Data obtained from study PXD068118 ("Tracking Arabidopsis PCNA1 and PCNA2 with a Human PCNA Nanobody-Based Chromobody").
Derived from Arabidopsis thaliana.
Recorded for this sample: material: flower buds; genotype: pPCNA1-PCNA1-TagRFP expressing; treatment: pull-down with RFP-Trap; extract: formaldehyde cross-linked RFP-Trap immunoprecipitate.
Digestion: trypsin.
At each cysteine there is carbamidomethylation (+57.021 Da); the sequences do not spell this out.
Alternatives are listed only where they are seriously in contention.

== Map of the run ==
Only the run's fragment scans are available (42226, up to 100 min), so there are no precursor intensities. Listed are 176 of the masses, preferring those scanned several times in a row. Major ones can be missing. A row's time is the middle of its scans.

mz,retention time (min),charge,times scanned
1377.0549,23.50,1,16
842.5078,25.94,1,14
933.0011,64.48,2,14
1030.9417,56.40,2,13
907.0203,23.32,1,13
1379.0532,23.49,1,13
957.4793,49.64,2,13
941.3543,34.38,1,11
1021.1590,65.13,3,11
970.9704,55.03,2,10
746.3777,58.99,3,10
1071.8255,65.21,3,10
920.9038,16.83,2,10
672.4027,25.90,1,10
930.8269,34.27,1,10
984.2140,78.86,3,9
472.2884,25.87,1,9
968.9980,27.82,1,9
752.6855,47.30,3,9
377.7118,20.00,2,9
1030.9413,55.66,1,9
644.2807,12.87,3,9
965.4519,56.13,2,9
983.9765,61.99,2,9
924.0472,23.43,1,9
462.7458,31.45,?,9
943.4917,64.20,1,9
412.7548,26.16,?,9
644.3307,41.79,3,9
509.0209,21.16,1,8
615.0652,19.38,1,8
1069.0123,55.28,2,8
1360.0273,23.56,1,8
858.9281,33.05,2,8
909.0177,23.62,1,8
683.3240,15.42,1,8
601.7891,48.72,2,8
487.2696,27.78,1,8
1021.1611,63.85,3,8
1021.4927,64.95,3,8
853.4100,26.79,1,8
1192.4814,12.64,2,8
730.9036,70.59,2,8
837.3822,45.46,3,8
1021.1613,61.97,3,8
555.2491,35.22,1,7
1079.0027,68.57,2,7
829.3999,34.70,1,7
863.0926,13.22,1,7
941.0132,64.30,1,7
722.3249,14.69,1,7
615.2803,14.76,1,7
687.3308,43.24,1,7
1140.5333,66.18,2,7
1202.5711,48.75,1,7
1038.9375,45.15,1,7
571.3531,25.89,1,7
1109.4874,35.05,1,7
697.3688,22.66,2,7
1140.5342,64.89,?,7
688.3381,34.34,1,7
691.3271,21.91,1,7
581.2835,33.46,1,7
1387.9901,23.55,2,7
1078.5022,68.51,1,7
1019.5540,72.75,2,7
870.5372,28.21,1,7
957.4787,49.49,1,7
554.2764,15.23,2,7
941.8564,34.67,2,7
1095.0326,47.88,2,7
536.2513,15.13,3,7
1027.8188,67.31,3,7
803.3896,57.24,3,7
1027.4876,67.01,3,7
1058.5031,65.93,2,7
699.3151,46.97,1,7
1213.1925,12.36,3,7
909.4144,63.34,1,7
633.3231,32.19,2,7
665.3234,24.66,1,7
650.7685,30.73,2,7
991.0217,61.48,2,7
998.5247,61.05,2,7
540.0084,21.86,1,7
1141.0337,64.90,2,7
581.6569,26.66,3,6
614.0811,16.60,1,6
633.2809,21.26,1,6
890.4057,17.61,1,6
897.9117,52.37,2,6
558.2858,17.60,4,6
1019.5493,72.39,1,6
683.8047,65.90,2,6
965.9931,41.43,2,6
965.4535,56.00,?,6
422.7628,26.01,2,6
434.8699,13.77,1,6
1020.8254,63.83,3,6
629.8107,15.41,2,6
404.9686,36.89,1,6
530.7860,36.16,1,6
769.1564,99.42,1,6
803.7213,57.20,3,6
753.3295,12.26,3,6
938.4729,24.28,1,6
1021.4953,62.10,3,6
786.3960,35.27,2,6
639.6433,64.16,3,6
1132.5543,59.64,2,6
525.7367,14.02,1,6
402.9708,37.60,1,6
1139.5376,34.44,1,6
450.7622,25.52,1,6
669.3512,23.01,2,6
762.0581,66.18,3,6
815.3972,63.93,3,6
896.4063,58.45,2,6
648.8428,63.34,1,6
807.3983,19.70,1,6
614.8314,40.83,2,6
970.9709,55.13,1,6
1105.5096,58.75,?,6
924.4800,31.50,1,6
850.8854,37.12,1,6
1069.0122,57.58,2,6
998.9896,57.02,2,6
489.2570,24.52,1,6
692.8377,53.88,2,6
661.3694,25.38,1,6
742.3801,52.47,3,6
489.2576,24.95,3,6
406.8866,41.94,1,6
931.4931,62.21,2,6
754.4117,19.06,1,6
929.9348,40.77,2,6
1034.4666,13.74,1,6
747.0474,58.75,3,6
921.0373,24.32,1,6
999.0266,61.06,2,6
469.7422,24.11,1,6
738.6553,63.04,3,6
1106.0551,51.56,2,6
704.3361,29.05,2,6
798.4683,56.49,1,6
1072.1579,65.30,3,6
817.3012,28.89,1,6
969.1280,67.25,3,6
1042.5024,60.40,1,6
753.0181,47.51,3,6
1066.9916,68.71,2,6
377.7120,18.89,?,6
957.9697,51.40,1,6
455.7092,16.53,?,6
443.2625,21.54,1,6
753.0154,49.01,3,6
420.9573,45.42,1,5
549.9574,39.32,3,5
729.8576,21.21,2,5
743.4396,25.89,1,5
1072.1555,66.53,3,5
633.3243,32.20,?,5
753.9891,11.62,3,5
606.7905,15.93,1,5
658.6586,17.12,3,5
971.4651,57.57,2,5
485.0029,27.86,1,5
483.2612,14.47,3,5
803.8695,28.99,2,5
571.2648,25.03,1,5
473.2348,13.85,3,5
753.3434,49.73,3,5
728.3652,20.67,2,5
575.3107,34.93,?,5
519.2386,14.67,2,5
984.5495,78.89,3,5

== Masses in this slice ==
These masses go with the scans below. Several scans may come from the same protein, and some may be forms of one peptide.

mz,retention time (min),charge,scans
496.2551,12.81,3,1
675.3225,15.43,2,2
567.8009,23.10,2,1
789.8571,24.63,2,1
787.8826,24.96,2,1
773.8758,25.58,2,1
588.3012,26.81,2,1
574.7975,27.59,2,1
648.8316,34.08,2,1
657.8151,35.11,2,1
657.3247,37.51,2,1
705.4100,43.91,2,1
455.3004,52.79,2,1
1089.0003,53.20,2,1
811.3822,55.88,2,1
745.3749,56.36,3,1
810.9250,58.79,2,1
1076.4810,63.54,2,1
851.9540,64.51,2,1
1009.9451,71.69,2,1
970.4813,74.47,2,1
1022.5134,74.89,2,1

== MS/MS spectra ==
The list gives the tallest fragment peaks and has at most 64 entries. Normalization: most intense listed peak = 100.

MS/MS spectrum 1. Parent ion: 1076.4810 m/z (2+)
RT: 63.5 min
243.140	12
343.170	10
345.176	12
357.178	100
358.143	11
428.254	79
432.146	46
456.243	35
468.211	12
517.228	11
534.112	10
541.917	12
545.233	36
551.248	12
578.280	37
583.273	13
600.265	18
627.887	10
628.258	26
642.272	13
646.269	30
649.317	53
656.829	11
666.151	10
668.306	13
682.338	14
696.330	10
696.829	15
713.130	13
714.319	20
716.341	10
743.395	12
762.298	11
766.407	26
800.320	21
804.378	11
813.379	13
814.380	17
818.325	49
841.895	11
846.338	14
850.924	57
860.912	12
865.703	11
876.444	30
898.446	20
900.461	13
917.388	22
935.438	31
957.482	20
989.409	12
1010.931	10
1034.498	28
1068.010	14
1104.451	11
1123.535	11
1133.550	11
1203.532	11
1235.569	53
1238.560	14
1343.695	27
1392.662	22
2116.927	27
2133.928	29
Candidate peptides: {"(ac)-MEEITDGVNNMNLATDSQK": 0.99}
Protein: Uncharacterized protein At2g34160 (At2g34160, O22969)
Interpreted peaks:
y5	578.280
y6	649.317
y8	876.444
y11	1235.569
y13 2+	696.330
y15 2+	804.378
y16 2+	860.912
b3	432.146
b4	545.233
b5	646.269
b7	818.325
b8	917.388
y3-NH3	345.176
b5-H2O	628.258
b7-H2O	800.320
y13 2+ M+1	696.829

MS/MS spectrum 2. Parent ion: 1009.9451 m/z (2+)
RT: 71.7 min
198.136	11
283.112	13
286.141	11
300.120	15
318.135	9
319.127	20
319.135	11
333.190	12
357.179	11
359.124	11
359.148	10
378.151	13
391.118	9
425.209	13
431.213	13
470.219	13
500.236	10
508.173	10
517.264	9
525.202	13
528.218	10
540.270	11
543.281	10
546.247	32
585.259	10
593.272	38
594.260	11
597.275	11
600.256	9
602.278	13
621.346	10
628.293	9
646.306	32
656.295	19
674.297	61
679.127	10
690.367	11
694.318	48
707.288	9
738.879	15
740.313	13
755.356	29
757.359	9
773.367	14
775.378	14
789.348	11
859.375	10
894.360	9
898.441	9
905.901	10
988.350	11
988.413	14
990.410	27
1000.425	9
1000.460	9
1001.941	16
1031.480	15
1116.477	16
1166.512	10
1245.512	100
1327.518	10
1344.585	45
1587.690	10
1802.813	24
Candidate peptides: {"DTTLNGGVEQM(ox)YTEMASR": 0.90}
Protein: Large ribosomal subunit protein eL20x (RPL18AC, Q9LUD4)
Interpreted peaks:
y3	333.190
y5	593.272
y6	694.318
y16	1802.813
b3	318.135
b4	431.213
b6	602.278
b3-H2O	300.120
b6-NH3	585.259

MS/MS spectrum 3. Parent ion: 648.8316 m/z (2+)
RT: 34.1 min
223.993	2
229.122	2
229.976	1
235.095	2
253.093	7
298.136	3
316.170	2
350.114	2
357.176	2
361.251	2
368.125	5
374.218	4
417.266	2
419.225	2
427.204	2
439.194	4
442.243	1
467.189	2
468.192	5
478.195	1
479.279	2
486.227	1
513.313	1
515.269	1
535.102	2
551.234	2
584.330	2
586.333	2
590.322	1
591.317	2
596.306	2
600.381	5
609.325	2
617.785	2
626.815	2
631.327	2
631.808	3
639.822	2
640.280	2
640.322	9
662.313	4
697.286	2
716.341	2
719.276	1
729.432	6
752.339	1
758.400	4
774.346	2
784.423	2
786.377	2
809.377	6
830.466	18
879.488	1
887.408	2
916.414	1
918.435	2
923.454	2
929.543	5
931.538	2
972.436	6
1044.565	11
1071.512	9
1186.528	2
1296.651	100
Candidate peptides: {"DHDVTELIAAGR": 0.99}
Protein: Large ribosomal subunit protein P2x (RPP2C, Q9LH85)
Interpreted peaks:
y4	374.218
y6	600.381
y7	729.432
y8	830.466
y9	929.543
y10	1044.565
y11 2+	591.317
b2	253.093
b3	368.125
b4	467.189
b6	697.286
b8	923.454
b3-H2O	350.114
a4	439.194
precursor-H2O 2+	639.822
precursor-NH3 2+	640.322
precursor	1296.651

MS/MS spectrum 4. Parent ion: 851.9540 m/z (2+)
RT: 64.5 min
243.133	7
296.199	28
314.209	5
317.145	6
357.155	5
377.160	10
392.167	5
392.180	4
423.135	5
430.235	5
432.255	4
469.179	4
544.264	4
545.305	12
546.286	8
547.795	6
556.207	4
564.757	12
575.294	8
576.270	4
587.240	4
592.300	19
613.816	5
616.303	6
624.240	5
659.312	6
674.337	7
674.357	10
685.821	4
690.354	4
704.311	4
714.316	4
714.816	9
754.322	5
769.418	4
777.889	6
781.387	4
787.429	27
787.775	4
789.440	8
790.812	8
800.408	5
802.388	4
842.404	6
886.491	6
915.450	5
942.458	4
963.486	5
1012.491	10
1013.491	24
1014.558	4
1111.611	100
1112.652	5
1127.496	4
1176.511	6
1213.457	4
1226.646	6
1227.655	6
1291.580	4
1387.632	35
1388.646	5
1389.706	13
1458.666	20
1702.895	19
Candidate peptides: {"LSIYDPQVLEEQIR": 0.99}
Protein: UDP-glucose 6-dehydrogenase 1 (UGD1, Q9FZE1)
Interpreted peaks:
y4	545.305
y5	674.337
y6	787.429
y7	886.491
y8	1014.558
y9	1111.611
y10	1226.646
y10 2+	613.816
y11	1389.706
b3	314.209
b5	592.300
y6-H2O	769.418
y9-NH3 2+	547.795
b3-H2O	296.199
precursor	1702.895
IYD internal	392.180
y10 M+1	1227.655
Another precursor seems to contribute: ELAPYDPDWYYIR (2+), giving b2 243.133, y5 800.408, y7 1012.491, y10 1387.632, y11 1458.666

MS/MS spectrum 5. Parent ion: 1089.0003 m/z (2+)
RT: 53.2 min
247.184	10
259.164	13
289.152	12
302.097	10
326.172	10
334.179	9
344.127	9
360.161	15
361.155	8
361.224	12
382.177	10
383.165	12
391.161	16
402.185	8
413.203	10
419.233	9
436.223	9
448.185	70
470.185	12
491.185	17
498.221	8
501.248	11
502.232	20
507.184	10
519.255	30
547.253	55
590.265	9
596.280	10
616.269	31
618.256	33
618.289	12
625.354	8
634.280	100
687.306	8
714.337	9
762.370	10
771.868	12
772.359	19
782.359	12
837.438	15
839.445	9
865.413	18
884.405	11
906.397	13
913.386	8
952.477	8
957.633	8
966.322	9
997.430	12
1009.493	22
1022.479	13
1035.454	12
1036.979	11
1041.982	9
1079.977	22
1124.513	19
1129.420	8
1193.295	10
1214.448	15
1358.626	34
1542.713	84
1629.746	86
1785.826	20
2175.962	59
Candidate peptides: {"DFQGVSPSSFDGN(deam)GNYSIGVK picked at isotope +1": 0.85}
Protein: Large ribosomal subunit protein uL5c (RPL5, O04603)
Interpreted peaks:
y8	837.438
y9	952.477
y10	1009.493
y11	1124.513
y13	1358.626
y15	1542.713
y15 2+	771.868
y16	1629.746
y18	1785.826
b3	391.161
b4	448.185
b5	547.253
b6	634.280
y14-H2O 2+	714.337
y18-H2O 2+	884.405
y20-NH3 2+	1022.479
b6-H2O	616.269
b10-NH3	1035.454
a5	519.255
precursor-NH3 2+	1079.977

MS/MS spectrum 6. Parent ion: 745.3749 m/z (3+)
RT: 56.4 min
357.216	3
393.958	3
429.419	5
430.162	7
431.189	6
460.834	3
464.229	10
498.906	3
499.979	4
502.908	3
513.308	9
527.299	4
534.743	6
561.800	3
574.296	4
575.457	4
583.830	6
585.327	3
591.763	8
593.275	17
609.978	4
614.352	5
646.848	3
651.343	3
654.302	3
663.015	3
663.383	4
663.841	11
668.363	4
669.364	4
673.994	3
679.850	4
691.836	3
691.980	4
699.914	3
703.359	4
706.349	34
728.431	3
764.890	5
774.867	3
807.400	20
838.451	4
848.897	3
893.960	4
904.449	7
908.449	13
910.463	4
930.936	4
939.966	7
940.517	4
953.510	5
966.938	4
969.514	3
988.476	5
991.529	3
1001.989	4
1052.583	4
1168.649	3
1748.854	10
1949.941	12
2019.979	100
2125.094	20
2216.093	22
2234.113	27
Candidate peptides: {"TIAAEKLPDLNCTTIESAMR": 0.99}
Protein: Large ribosomal subunit protein uL11c (RPL11, Q9MAP3)
Interpreted peaks:
y4	464.229
y5	593.275
y6	706.349
y7	807.400
y8	908.449
y9 2+	534.743
y10 2+	591.763
y15	1748.854
y18	2019.979
y18 3+	673.994
b4	357.216
b6	614.352
b10	1052.583
b11 2+	583.830
b12 2+	663.841
b14 2+	764.890
y16-NH3 2+	930.936
y18-NH3 2+	1001.989
precursor	2234.113

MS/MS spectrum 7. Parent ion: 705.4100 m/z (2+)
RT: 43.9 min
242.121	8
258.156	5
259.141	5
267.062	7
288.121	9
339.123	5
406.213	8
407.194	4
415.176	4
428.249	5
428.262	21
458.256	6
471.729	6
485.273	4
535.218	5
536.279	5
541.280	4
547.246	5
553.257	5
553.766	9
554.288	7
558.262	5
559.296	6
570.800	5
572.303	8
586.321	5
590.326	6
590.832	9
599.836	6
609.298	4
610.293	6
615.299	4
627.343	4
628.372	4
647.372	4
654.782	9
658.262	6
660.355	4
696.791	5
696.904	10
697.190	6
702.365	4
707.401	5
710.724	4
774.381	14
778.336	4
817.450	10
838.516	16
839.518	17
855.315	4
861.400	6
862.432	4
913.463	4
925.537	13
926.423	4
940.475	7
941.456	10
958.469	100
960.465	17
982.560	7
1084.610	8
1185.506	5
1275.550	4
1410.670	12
Candidate peptides: not identified

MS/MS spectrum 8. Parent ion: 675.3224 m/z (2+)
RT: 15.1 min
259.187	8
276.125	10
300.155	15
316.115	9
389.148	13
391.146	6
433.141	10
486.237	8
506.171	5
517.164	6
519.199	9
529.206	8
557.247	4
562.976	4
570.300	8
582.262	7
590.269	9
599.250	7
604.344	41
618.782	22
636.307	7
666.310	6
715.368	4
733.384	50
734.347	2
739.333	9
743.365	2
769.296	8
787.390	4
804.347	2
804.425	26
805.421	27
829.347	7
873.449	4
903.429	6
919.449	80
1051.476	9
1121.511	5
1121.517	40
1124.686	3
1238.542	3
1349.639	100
Candidate peptides: {"LDAMDAETAEKR": 0.99}
Protein: ABC transporter F family member 1 (ABCF1, Q9FJH6)
Interpreted peaks:
y5	604.344
y6	733.384
y7	804.425
y8	919.449
y10	1121.517
y11 2+	618.782
b3	300.155
y6-H2O	715.368
y7-NH3	787.390
b6-H2O	599.250
b8-H2O	829.347
precursor-H2O 2+	666.310
precursor	1349.639
DAE internal	316.115
AMDA internal	389.148
DAMD internal	433.141

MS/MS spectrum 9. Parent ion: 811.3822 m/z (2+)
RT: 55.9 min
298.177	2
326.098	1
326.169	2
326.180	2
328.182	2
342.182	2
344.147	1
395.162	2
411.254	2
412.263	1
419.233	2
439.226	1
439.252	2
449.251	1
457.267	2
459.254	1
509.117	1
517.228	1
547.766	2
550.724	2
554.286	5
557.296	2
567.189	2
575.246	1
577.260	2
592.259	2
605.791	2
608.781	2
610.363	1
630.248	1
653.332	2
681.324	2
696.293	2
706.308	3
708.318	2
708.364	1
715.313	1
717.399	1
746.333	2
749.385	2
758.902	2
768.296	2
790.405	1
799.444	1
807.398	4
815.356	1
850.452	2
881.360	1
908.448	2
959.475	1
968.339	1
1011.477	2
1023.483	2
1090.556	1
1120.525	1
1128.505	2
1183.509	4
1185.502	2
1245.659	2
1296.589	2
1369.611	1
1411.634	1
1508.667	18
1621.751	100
Candidate peptides: {"LPDLN(deam)CTTIESAMR": 0.99}
Protein: Large ribosomal subunit protein uL11c (RPL11, Q9MAP3)
Interpreted peaks:
y7	807.398
y8	908.448
y10	1183.509
y10 2+	592.259
y11	1296.589
y12	1411.634
y12 2+	706.308
y13	1508.667
b3	326.169
b4	439.252
b5	554.286
b7	815.356
y13-NH3 2+	746.333
b6-H2O	696.293
b9-H2O	1011.477
a3	298.177
precursor	1621.751
DLN(deam) internal	344.147

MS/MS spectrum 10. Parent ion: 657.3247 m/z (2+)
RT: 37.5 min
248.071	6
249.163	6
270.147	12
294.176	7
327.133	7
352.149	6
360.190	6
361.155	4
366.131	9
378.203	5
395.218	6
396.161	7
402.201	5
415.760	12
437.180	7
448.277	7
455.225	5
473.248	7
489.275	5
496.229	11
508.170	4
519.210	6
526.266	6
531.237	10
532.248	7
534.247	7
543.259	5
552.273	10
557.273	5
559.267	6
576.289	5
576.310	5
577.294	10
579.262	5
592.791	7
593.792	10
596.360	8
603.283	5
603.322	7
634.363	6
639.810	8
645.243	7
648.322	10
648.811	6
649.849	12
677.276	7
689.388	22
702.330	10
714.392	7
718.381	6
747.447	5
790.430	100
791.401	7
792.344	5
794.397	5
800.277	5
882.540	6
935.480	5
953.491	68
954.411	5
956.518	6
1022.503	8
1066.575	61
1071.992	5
Candidate peptides: {"SCLYTISNDIK": 0.99}
Protein: Large ribosomal subunit protein bL20c (rpl20, P56794)
Interpreted peaks:
y4	489.275
y5	576.289
y6	689.388
y7	790.430
y8	953.491
y9	1066.575
b2	248.071
b3	361.155
y5-NH3	559.267
y8-H2O	935.480
precursor-H2O 2+	648.322
precursor-NH3 2+	648.811
LYT-H2O internal	360.190
LYT internal	378.203

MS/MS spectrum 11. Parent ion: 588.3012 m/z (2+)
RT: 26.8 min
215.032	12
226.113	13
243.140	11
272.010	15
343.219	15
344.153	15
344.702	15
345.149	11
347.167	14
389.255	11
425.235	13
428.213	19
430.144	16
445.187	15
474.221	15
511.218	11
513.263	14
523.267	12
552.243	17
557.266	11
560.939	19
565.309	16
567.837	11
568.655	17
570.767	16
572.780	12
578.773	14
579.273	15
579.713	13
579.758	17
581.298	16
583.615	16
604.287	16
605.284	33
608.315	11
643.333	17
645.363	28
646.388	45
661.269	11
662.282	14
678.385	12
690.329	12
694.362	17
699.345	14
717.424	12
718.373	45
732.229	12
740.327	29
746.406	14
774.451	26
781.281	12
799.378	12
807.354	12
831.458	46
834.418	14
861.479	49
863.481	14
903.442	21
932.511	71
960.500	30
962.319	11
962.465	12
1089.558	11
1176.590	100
Candidate peptides: {"NEASGALSGLTR": 0.90}
Protein: Threonine--tRNA ligase, mitochondrial 1 (THRRS, O04630)
Interpreted peaks:
y3	389.255
y6	646.388
y7	717.424
y8	774.451
y9	861.479
y10	932.511

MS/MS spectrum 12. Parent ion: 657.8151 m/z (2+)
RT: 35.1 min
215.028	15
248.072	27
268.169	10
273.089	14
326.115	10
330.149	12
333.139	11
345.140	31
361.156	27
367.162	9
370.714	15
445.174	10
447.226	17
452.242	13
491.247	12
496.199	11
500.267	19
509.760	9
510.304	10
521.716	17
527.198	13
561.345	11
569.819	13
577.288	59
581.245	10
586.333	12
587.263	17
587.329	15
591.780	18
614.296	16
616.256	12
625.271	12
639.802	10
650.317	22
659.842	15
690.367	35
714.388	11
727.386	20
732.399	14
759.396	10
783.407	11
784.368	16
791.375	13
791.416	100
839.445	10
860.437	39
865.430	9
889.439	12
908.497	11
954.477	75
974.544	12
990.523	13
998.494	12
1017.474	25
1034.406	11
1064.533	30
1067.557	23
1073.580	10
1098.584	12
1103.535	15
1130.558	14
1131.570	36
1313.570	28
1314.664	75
Relative to scan 10, this peptide measures about 0.98 Da heavier. Recurring here: that scan's b2 and b3. Shifted by that mass: scan 10's y6 to 690.367, y7 to 791.416, y8 to 954.477, y9 to 1067.557.
Candidate peptides: {"SCLYTISN(deam)DIK": 0.90}
Protein: Large ribosomal subunit protein bL20c (rpl20, P56794)
Interpreted peaks:
y5	577.288
y6	690.367
y7	791.416
y8	954.477
y9	1067.557
y10 2+	614.296
b2	248.072
b3	361.156
b5	625.271

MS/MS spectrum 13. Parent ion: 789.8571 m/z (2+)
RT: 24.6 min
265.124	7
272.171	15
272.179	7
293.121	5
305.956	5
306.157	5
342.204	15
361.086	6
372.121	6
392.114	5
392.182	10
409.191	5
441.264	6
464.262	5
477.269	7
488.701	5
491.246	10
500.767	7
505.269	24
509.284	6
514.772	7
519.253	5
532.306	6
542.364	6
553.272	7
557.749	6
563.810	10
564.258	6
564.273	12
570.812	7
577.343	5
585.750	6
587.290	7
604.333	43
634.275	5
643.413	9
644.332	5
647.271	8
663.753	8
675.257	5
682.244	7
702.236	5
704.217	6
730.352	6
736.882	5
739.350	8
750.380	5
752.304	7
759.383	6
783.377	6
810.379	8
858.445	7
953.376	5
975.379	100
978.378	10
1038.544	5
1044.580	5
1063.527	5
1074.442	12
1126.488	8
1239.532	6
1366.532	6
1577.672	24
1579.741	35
Candidate peptides: {"IVEYVPEN(deam)SCDPR": 0.60}
Protein: Acetyl-CoA carboxylase 1 (ACC1, Q38970), if the peptide is right
Interpreted peaks:
y2	272.171
y8	975.379
y9	1074.442
y11	1366.532
b3	342.204
b4	505.269
b5	604.333
y11-NH3 2+	675.257
a4	477.269
VEY internal	392.182
VEYV internal	491.246
PEN(deam)SCD internal	704.217

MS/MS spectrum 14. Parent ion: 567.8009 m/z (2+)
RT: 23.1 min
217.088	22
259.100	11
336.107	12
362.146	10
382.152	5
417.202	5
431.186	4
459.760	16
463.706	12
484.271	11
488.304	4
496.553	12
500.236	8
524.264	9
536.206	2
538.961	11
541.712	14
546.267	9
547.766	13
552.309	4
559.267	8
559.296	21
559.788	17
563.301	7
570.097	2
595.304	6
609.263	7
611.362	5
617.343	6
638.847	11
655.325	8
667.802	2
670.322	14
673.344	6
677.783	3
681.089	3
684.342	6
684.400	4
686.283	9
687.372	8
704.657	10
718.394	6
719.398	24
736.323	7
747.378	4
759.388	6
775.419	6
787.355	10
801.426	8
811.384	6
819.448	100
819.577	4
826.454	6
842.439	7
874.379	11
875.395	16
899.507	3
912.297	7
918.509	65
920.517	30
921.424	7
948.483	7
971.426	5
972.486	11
Candidate peptides: {"SEVTTEEVLK": 0.99}
Protein: Small ribosomal subunit protein bS18c (At1g07210, Q9LML3)
Interpreted peaks:
y4	488.304
y5	617.343
y6	718.394
y7	819.448
y8	918.509
y8 2+	459.760
b4	417.202
b8	875.395
y7-H2O	801.426
b5-H2O	500.236

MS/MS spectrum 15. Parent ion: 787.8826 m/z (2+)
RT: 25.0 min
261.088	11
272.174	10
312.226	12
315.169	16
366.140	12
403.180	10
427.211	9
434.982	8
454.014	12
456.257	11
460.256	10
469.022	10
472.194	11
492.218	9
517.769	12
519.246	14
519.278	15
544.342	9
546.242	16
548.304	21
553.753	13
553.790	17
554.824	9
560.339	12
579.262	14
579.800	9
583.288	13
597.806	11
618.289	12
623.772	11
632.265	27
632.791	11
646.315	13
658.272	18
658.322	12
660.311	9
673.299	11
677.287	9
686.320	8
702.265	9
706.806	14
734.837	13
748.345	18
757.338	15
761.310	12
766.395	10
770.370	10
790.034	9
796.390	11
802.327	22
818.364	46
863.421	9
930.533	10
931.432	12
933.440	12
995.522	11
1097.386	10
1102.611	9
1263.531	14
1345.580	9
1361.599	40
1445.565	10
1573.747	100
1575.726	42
Candidate peptides: {"IVVN(deam)CGIGDAAQNDK": 0.50}
Protein: Large ribosomal subunit protein uL5c (RPL5, O04603), if the peptide is right
Interpreted peaks:
y6	646.315
y8	818.364
y9	931.432
y12	1263.531
y12 2+	632.265
b3	312.226
y13-NH3	1345.580
y13-NH3 2+	673.299
b8-H2O	796.390

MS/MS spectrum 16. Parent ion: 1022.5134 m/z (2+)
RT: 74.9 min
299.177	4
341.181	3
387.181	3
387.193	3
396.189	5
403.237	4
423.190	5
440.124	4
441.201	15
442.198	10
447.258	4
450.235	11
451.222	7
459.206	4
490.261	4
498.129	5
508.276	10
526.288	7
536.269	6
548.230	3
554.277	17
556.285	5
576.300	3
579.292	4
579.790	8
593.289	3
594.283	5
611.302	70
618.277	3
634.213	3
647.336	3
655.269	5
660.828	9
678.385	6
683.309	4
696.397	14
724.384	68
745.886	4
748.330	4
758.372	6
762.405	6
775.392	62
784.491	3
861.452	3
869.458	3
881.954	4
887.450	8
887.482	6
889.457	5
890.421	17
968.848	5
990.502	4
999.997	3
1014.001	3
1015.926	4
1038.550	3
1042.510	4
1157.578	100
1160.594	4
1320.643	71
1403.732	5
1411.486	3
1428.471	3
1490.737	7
Candidate peptides: {"(pyro)-QISELGIYPAVDPLDSTSR": 0.90}
Protein: ATP synthase subunit beta-1, mitochondrial (At5g08670, P83483) (or a close relative)
Interpreted peaks:
y4	450.235
y7	775.392
y8	890.421
y11	1157.578
y11 2+	579.292
y12	1320.643
y12 2+	660.828
y14	1490.737
y14 2+	745.886
b4	441.201
b5	554.277
b6	611.302
b7	724.384
b8	887.450
y5-NH3	548.230
y7-NH3	758.372
y10-H2O	1042.510
b4-H2O	423.190
b5-H2O	536.269
b6-H2O	593.289
b6-NH3	594.283
a5	526.288
a7	696.397
precursor-NH3 2+	1014.001
LGIY internal	447.258

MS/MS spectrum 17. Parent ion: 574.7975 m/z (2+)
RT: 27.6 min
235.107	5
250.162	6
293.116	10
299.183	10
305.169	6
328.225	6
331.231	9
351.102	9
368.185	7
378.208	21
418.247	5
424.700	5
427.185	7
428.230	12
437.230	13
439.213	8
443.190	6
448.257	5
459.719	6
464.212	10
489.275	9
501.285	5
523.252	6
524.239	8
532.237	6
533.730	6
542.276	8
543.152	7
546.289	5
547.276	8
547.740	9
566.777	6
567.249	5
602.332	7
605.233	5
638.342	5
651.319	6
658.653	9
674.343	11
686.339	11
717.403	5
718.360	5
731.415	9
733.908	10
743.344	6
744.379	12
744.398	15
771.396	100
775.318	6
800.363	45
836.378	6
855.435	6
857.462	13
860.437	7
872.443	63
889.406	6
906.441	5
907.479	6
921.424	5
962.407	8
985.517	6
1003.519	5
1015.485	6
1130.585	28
Candidate peptides: {"YLTPQEIER": 0.99}
Protein: hypothetical protein (At4g05400, A0A384LFU6)
Interpreted peaks:
y4	546.289
y5	674.343
y6	771.396
y7	872.443
y8	985.517
b3	378.208
y7-NH3	855.435

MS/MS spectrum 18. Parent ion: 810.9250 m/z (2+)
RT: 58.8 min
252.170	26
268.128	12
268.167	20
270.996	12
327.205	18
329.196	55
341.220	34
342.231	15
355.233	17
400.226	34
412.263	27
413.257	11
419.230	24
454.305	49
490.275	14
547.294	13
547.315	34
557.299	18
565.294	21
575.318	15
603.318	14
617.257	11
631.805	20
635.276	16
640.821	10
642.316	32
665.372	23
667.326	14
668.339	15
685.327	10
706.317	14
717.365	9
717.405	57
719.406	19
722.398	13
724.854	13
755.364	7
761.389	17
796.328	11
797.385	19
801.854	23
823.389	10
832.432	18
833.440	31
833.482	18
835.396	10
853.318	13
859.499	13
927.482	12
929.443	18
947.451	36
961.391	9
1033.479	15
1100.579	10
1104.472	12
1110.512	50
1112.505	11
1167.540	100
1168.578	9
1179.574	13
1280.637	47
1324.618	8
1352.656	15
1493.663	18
Candidate peptides: {"VVAALGYDN(deam)GIFAPGR": 0.99}
Protein: Beta-glucosidase 44 (BGLU44, Q9LV33) (or a close relative)
Interpreted peaks:
y3	329.196
y4	400.226
y5	547.294
y7	717.405
y8	832.432
y9	947.451
y10	1110.512
y11	1167.540
y12	1280.637
y12 2+	640.821
y15 2+	761.389
b4	341.220
b5	454.305
y9-H2O	929.443
y12-H2O 2+	631.805
y13-H2O 2+	667.326
b3-H2O	252.170
VAAL internal	355.233

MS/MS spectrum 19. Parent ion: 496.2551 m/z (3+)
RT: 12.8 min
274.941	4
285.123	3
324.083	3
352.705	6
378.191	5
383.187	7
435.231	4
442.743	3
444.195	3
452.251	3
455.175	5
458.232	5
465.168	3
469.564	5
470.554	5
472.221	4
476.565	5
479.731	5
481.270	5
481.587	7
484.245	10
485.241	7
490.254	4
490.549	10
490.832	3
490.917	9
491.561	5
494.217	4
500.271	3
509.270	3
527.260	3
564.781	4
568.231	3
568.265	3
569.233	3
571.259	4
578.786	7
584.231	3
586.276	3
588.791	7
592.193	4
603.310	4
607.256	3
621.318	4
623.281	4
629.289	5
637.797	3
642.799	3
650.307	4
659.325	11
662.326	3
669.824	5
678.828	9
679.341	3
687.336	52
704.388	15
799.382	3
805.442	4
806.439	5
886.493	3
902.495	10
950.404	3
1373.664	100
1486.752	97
Candidate peptides: {"LGGNENPTSNDLKK": 0.90}
Protein: Large ribosomal subunit protein P2x (RPP2C, Q9LH85)
Interpreted peaks:
y6	704.388
y7	805.442
y8	902.495
y13	1373.664
y13 2+	687.336
y8-H2O 2+	442.743
y10-NH3 2+	564.781
y12-NH3 2+	650.307
y13-NH3 2+	678.828
b6-NH3	568.231
precursor-H2O 3+	490.254
precursor	1486.752

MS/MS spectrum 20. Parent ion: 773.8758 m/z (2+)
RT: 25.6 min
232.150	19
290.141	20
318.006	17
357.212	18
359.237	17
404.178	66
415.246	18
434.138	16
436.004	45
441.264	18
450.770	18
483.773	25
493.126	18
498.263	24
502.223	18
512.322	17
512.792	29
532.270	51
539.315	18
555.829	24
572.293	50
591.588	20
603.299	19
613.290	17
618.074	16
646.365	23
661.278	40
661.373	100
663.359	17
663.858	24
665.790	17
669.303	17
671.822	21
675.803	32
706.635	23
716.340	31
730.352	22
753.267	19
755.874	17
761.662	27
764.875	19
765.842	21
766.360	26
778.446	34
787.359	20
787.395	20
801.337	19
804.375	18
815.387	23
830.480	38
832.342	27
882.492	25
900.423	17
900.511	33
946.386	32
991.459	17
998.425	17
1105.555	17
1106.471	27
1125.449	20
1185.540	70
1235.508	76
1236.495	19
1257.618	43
Candidate peptides: {"VVIEDCGELKNPSS": 0.99}
Protein: Peptidyl-prolyl cis-trans isomerase CYP19-3 (CYP19-3, Q38867)
Interpreted peaks:
y4	404.178
y5	532.270
y9	991.459
y10	1106.471
y11	1235.508
b4	441.264
b6	716.340
b10 2+	572.293
b11	1257.618
y12-H2O 2+	665.790
precursor-H2O 2+	764.875

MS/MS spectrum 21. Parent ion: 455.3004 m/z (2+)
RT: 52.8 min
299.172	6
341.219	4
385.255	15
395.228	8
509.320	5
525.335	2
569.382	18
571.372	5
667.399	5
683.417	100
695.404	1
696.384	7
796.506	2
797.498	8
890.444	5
Candidate peptides: {"LINLALPR": 0.99}
Protein: Large ribosomal subunit protein uL5c (RPL5, O04603)
Interpreted peaks:
y3	385.255
y5	569.382
y6	683.417
y7	796.506
b3	341.219
b5	525.335
NLA internal	299.172

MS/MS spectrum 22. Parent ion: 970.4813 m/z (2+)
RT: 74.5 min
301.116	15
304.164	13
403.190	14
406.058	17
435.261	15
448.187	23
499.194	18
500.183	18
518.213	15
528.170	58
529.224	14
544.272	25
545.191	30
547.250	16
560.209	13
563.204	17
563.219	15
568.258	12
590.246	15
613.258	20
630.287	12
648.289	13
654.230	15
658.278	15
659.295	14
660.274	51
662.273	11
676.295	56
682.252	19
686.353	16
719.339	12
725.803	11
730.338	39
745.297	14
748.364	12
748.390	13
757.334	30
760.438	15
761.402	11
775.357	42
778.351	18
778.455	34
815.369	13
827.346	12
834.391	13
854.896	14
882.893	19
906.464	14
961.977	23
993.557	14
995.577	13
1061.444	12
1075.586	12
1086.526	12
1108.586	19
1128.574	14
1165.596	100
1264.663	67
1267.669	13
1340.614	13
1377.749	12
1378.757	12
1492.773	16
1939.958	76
Candidate peptides: {"EGNFDLVGN(deam)NTPVFFIR": 0.85, "EGNFDLVGNN(deam)TPVFFIR": 0.10}
The doubt is over which residue is modified.
Protein: Catalase-3 (CAT3, Q42547)
Interpreted peaks (first sequence):
y6	778.455
y8	993.557
y9	1108.586
y10	1165.596
y11	1264.663
y12	1377.749
y13	1492.773
b3	301.116
b4	448.187
b5	563.204
b6	676.295
b7	775.357
b10	1061.444
b5-H2O	545.191
b6-H2O	658.278
b8-NH3	815.369
b13-H2O	1340.614
precursor-NH3 2+	961.977
precursor	1939.958
y12 M+1	1378.757

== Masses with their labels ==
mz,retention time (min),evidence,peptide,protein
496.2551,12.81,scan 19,LGGNENPTSNDLKK,RPP2C
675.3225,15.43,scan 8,LDAMDAETAEKR,ABCF1
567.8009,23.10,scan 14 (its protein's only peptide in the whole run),SEVTTEEVLK,Small ribosomal subunit protein bS18c (Q9LML3) (rests on one peptide)
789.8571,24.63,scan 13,IVEYVPEN(deam)SCDPR (uncertain),"ACC1, if the peptide is right"
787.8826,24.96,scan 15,IVVN(deam)CGIGDAAQNDK (uncertain),"RPL5, if the peptide is right"
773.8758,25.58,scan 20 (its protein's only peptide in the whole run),VVIEDCGELKNPSS,CYP19-3 (rests on one peptide)
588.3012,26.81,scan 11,NEASGALSGLTR,THRRS
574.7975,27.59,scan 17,YLTPQEIER,hypothetical protein (A0A384LFU6)
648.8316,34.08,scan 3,DHDVTELIAAGR,RPP2C
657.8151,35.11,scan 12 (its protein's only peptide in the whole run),SCLYTISN(deam)DIK,rpl20 (rests on one peptide)
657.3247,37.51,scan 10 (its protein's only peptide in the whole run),SCLYTISNDIK,rpl20 (rests on one peptide)
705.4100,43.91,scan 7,unlabelled,-
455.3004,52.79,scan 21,LINLALPR,RPL5
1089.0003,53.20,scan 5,DFQGVSPSSFDGN(deam)GNYSIGVK picked at isotope +1,RPL5
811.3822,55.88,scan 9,LPDLN(deam)CTTIESAMR,RPL11
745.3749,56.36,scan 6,TIAAEKLPDLNCTTIESAMR,RPL11
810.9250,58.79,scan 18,VVAALGYDN(deam)GIFAPGR,BGLU44 (or a close relative)
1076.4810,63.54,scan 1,(ac)-MEEITDGVNNMNLATDSQK,At2g34160
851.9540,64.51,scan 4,LSIYDPQVLEEQIR,UGD1
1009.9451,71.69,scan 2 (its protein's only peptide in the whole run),DTTLNGGVEQM(ox)YTEMASR,RPL18AC (rests on one peptide)
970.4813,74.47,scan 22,EGNFDLVGN(deam)NTPVFFIR (site uncertain),CAT3
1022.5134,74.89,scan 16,(pyro)-QISELGIYPAVDPLDSTSR,At5g08670 (or a close relative)

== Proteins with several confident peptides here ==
- Scans 3 and 19: 2 peptides of Large ribosomal subunit protein P2x (RPP2C, Q9LH85). These scans cover residues 12-25 and 48-59 of its 115 residues.
- Scans 5 and 21: 2 peptides of Large ribosomal subunit protein uL5c (RPL5, O04603). These scans cover residues 158-165 and 168-188 of its 262 residues. Scan 15 may belong here too.
- Scans 6 and 9: 2 peptides of Large ribosomal subunit protein uL11c (RPL11, Q9MAP3). These scans cover residues 176-195 of its 222 residues.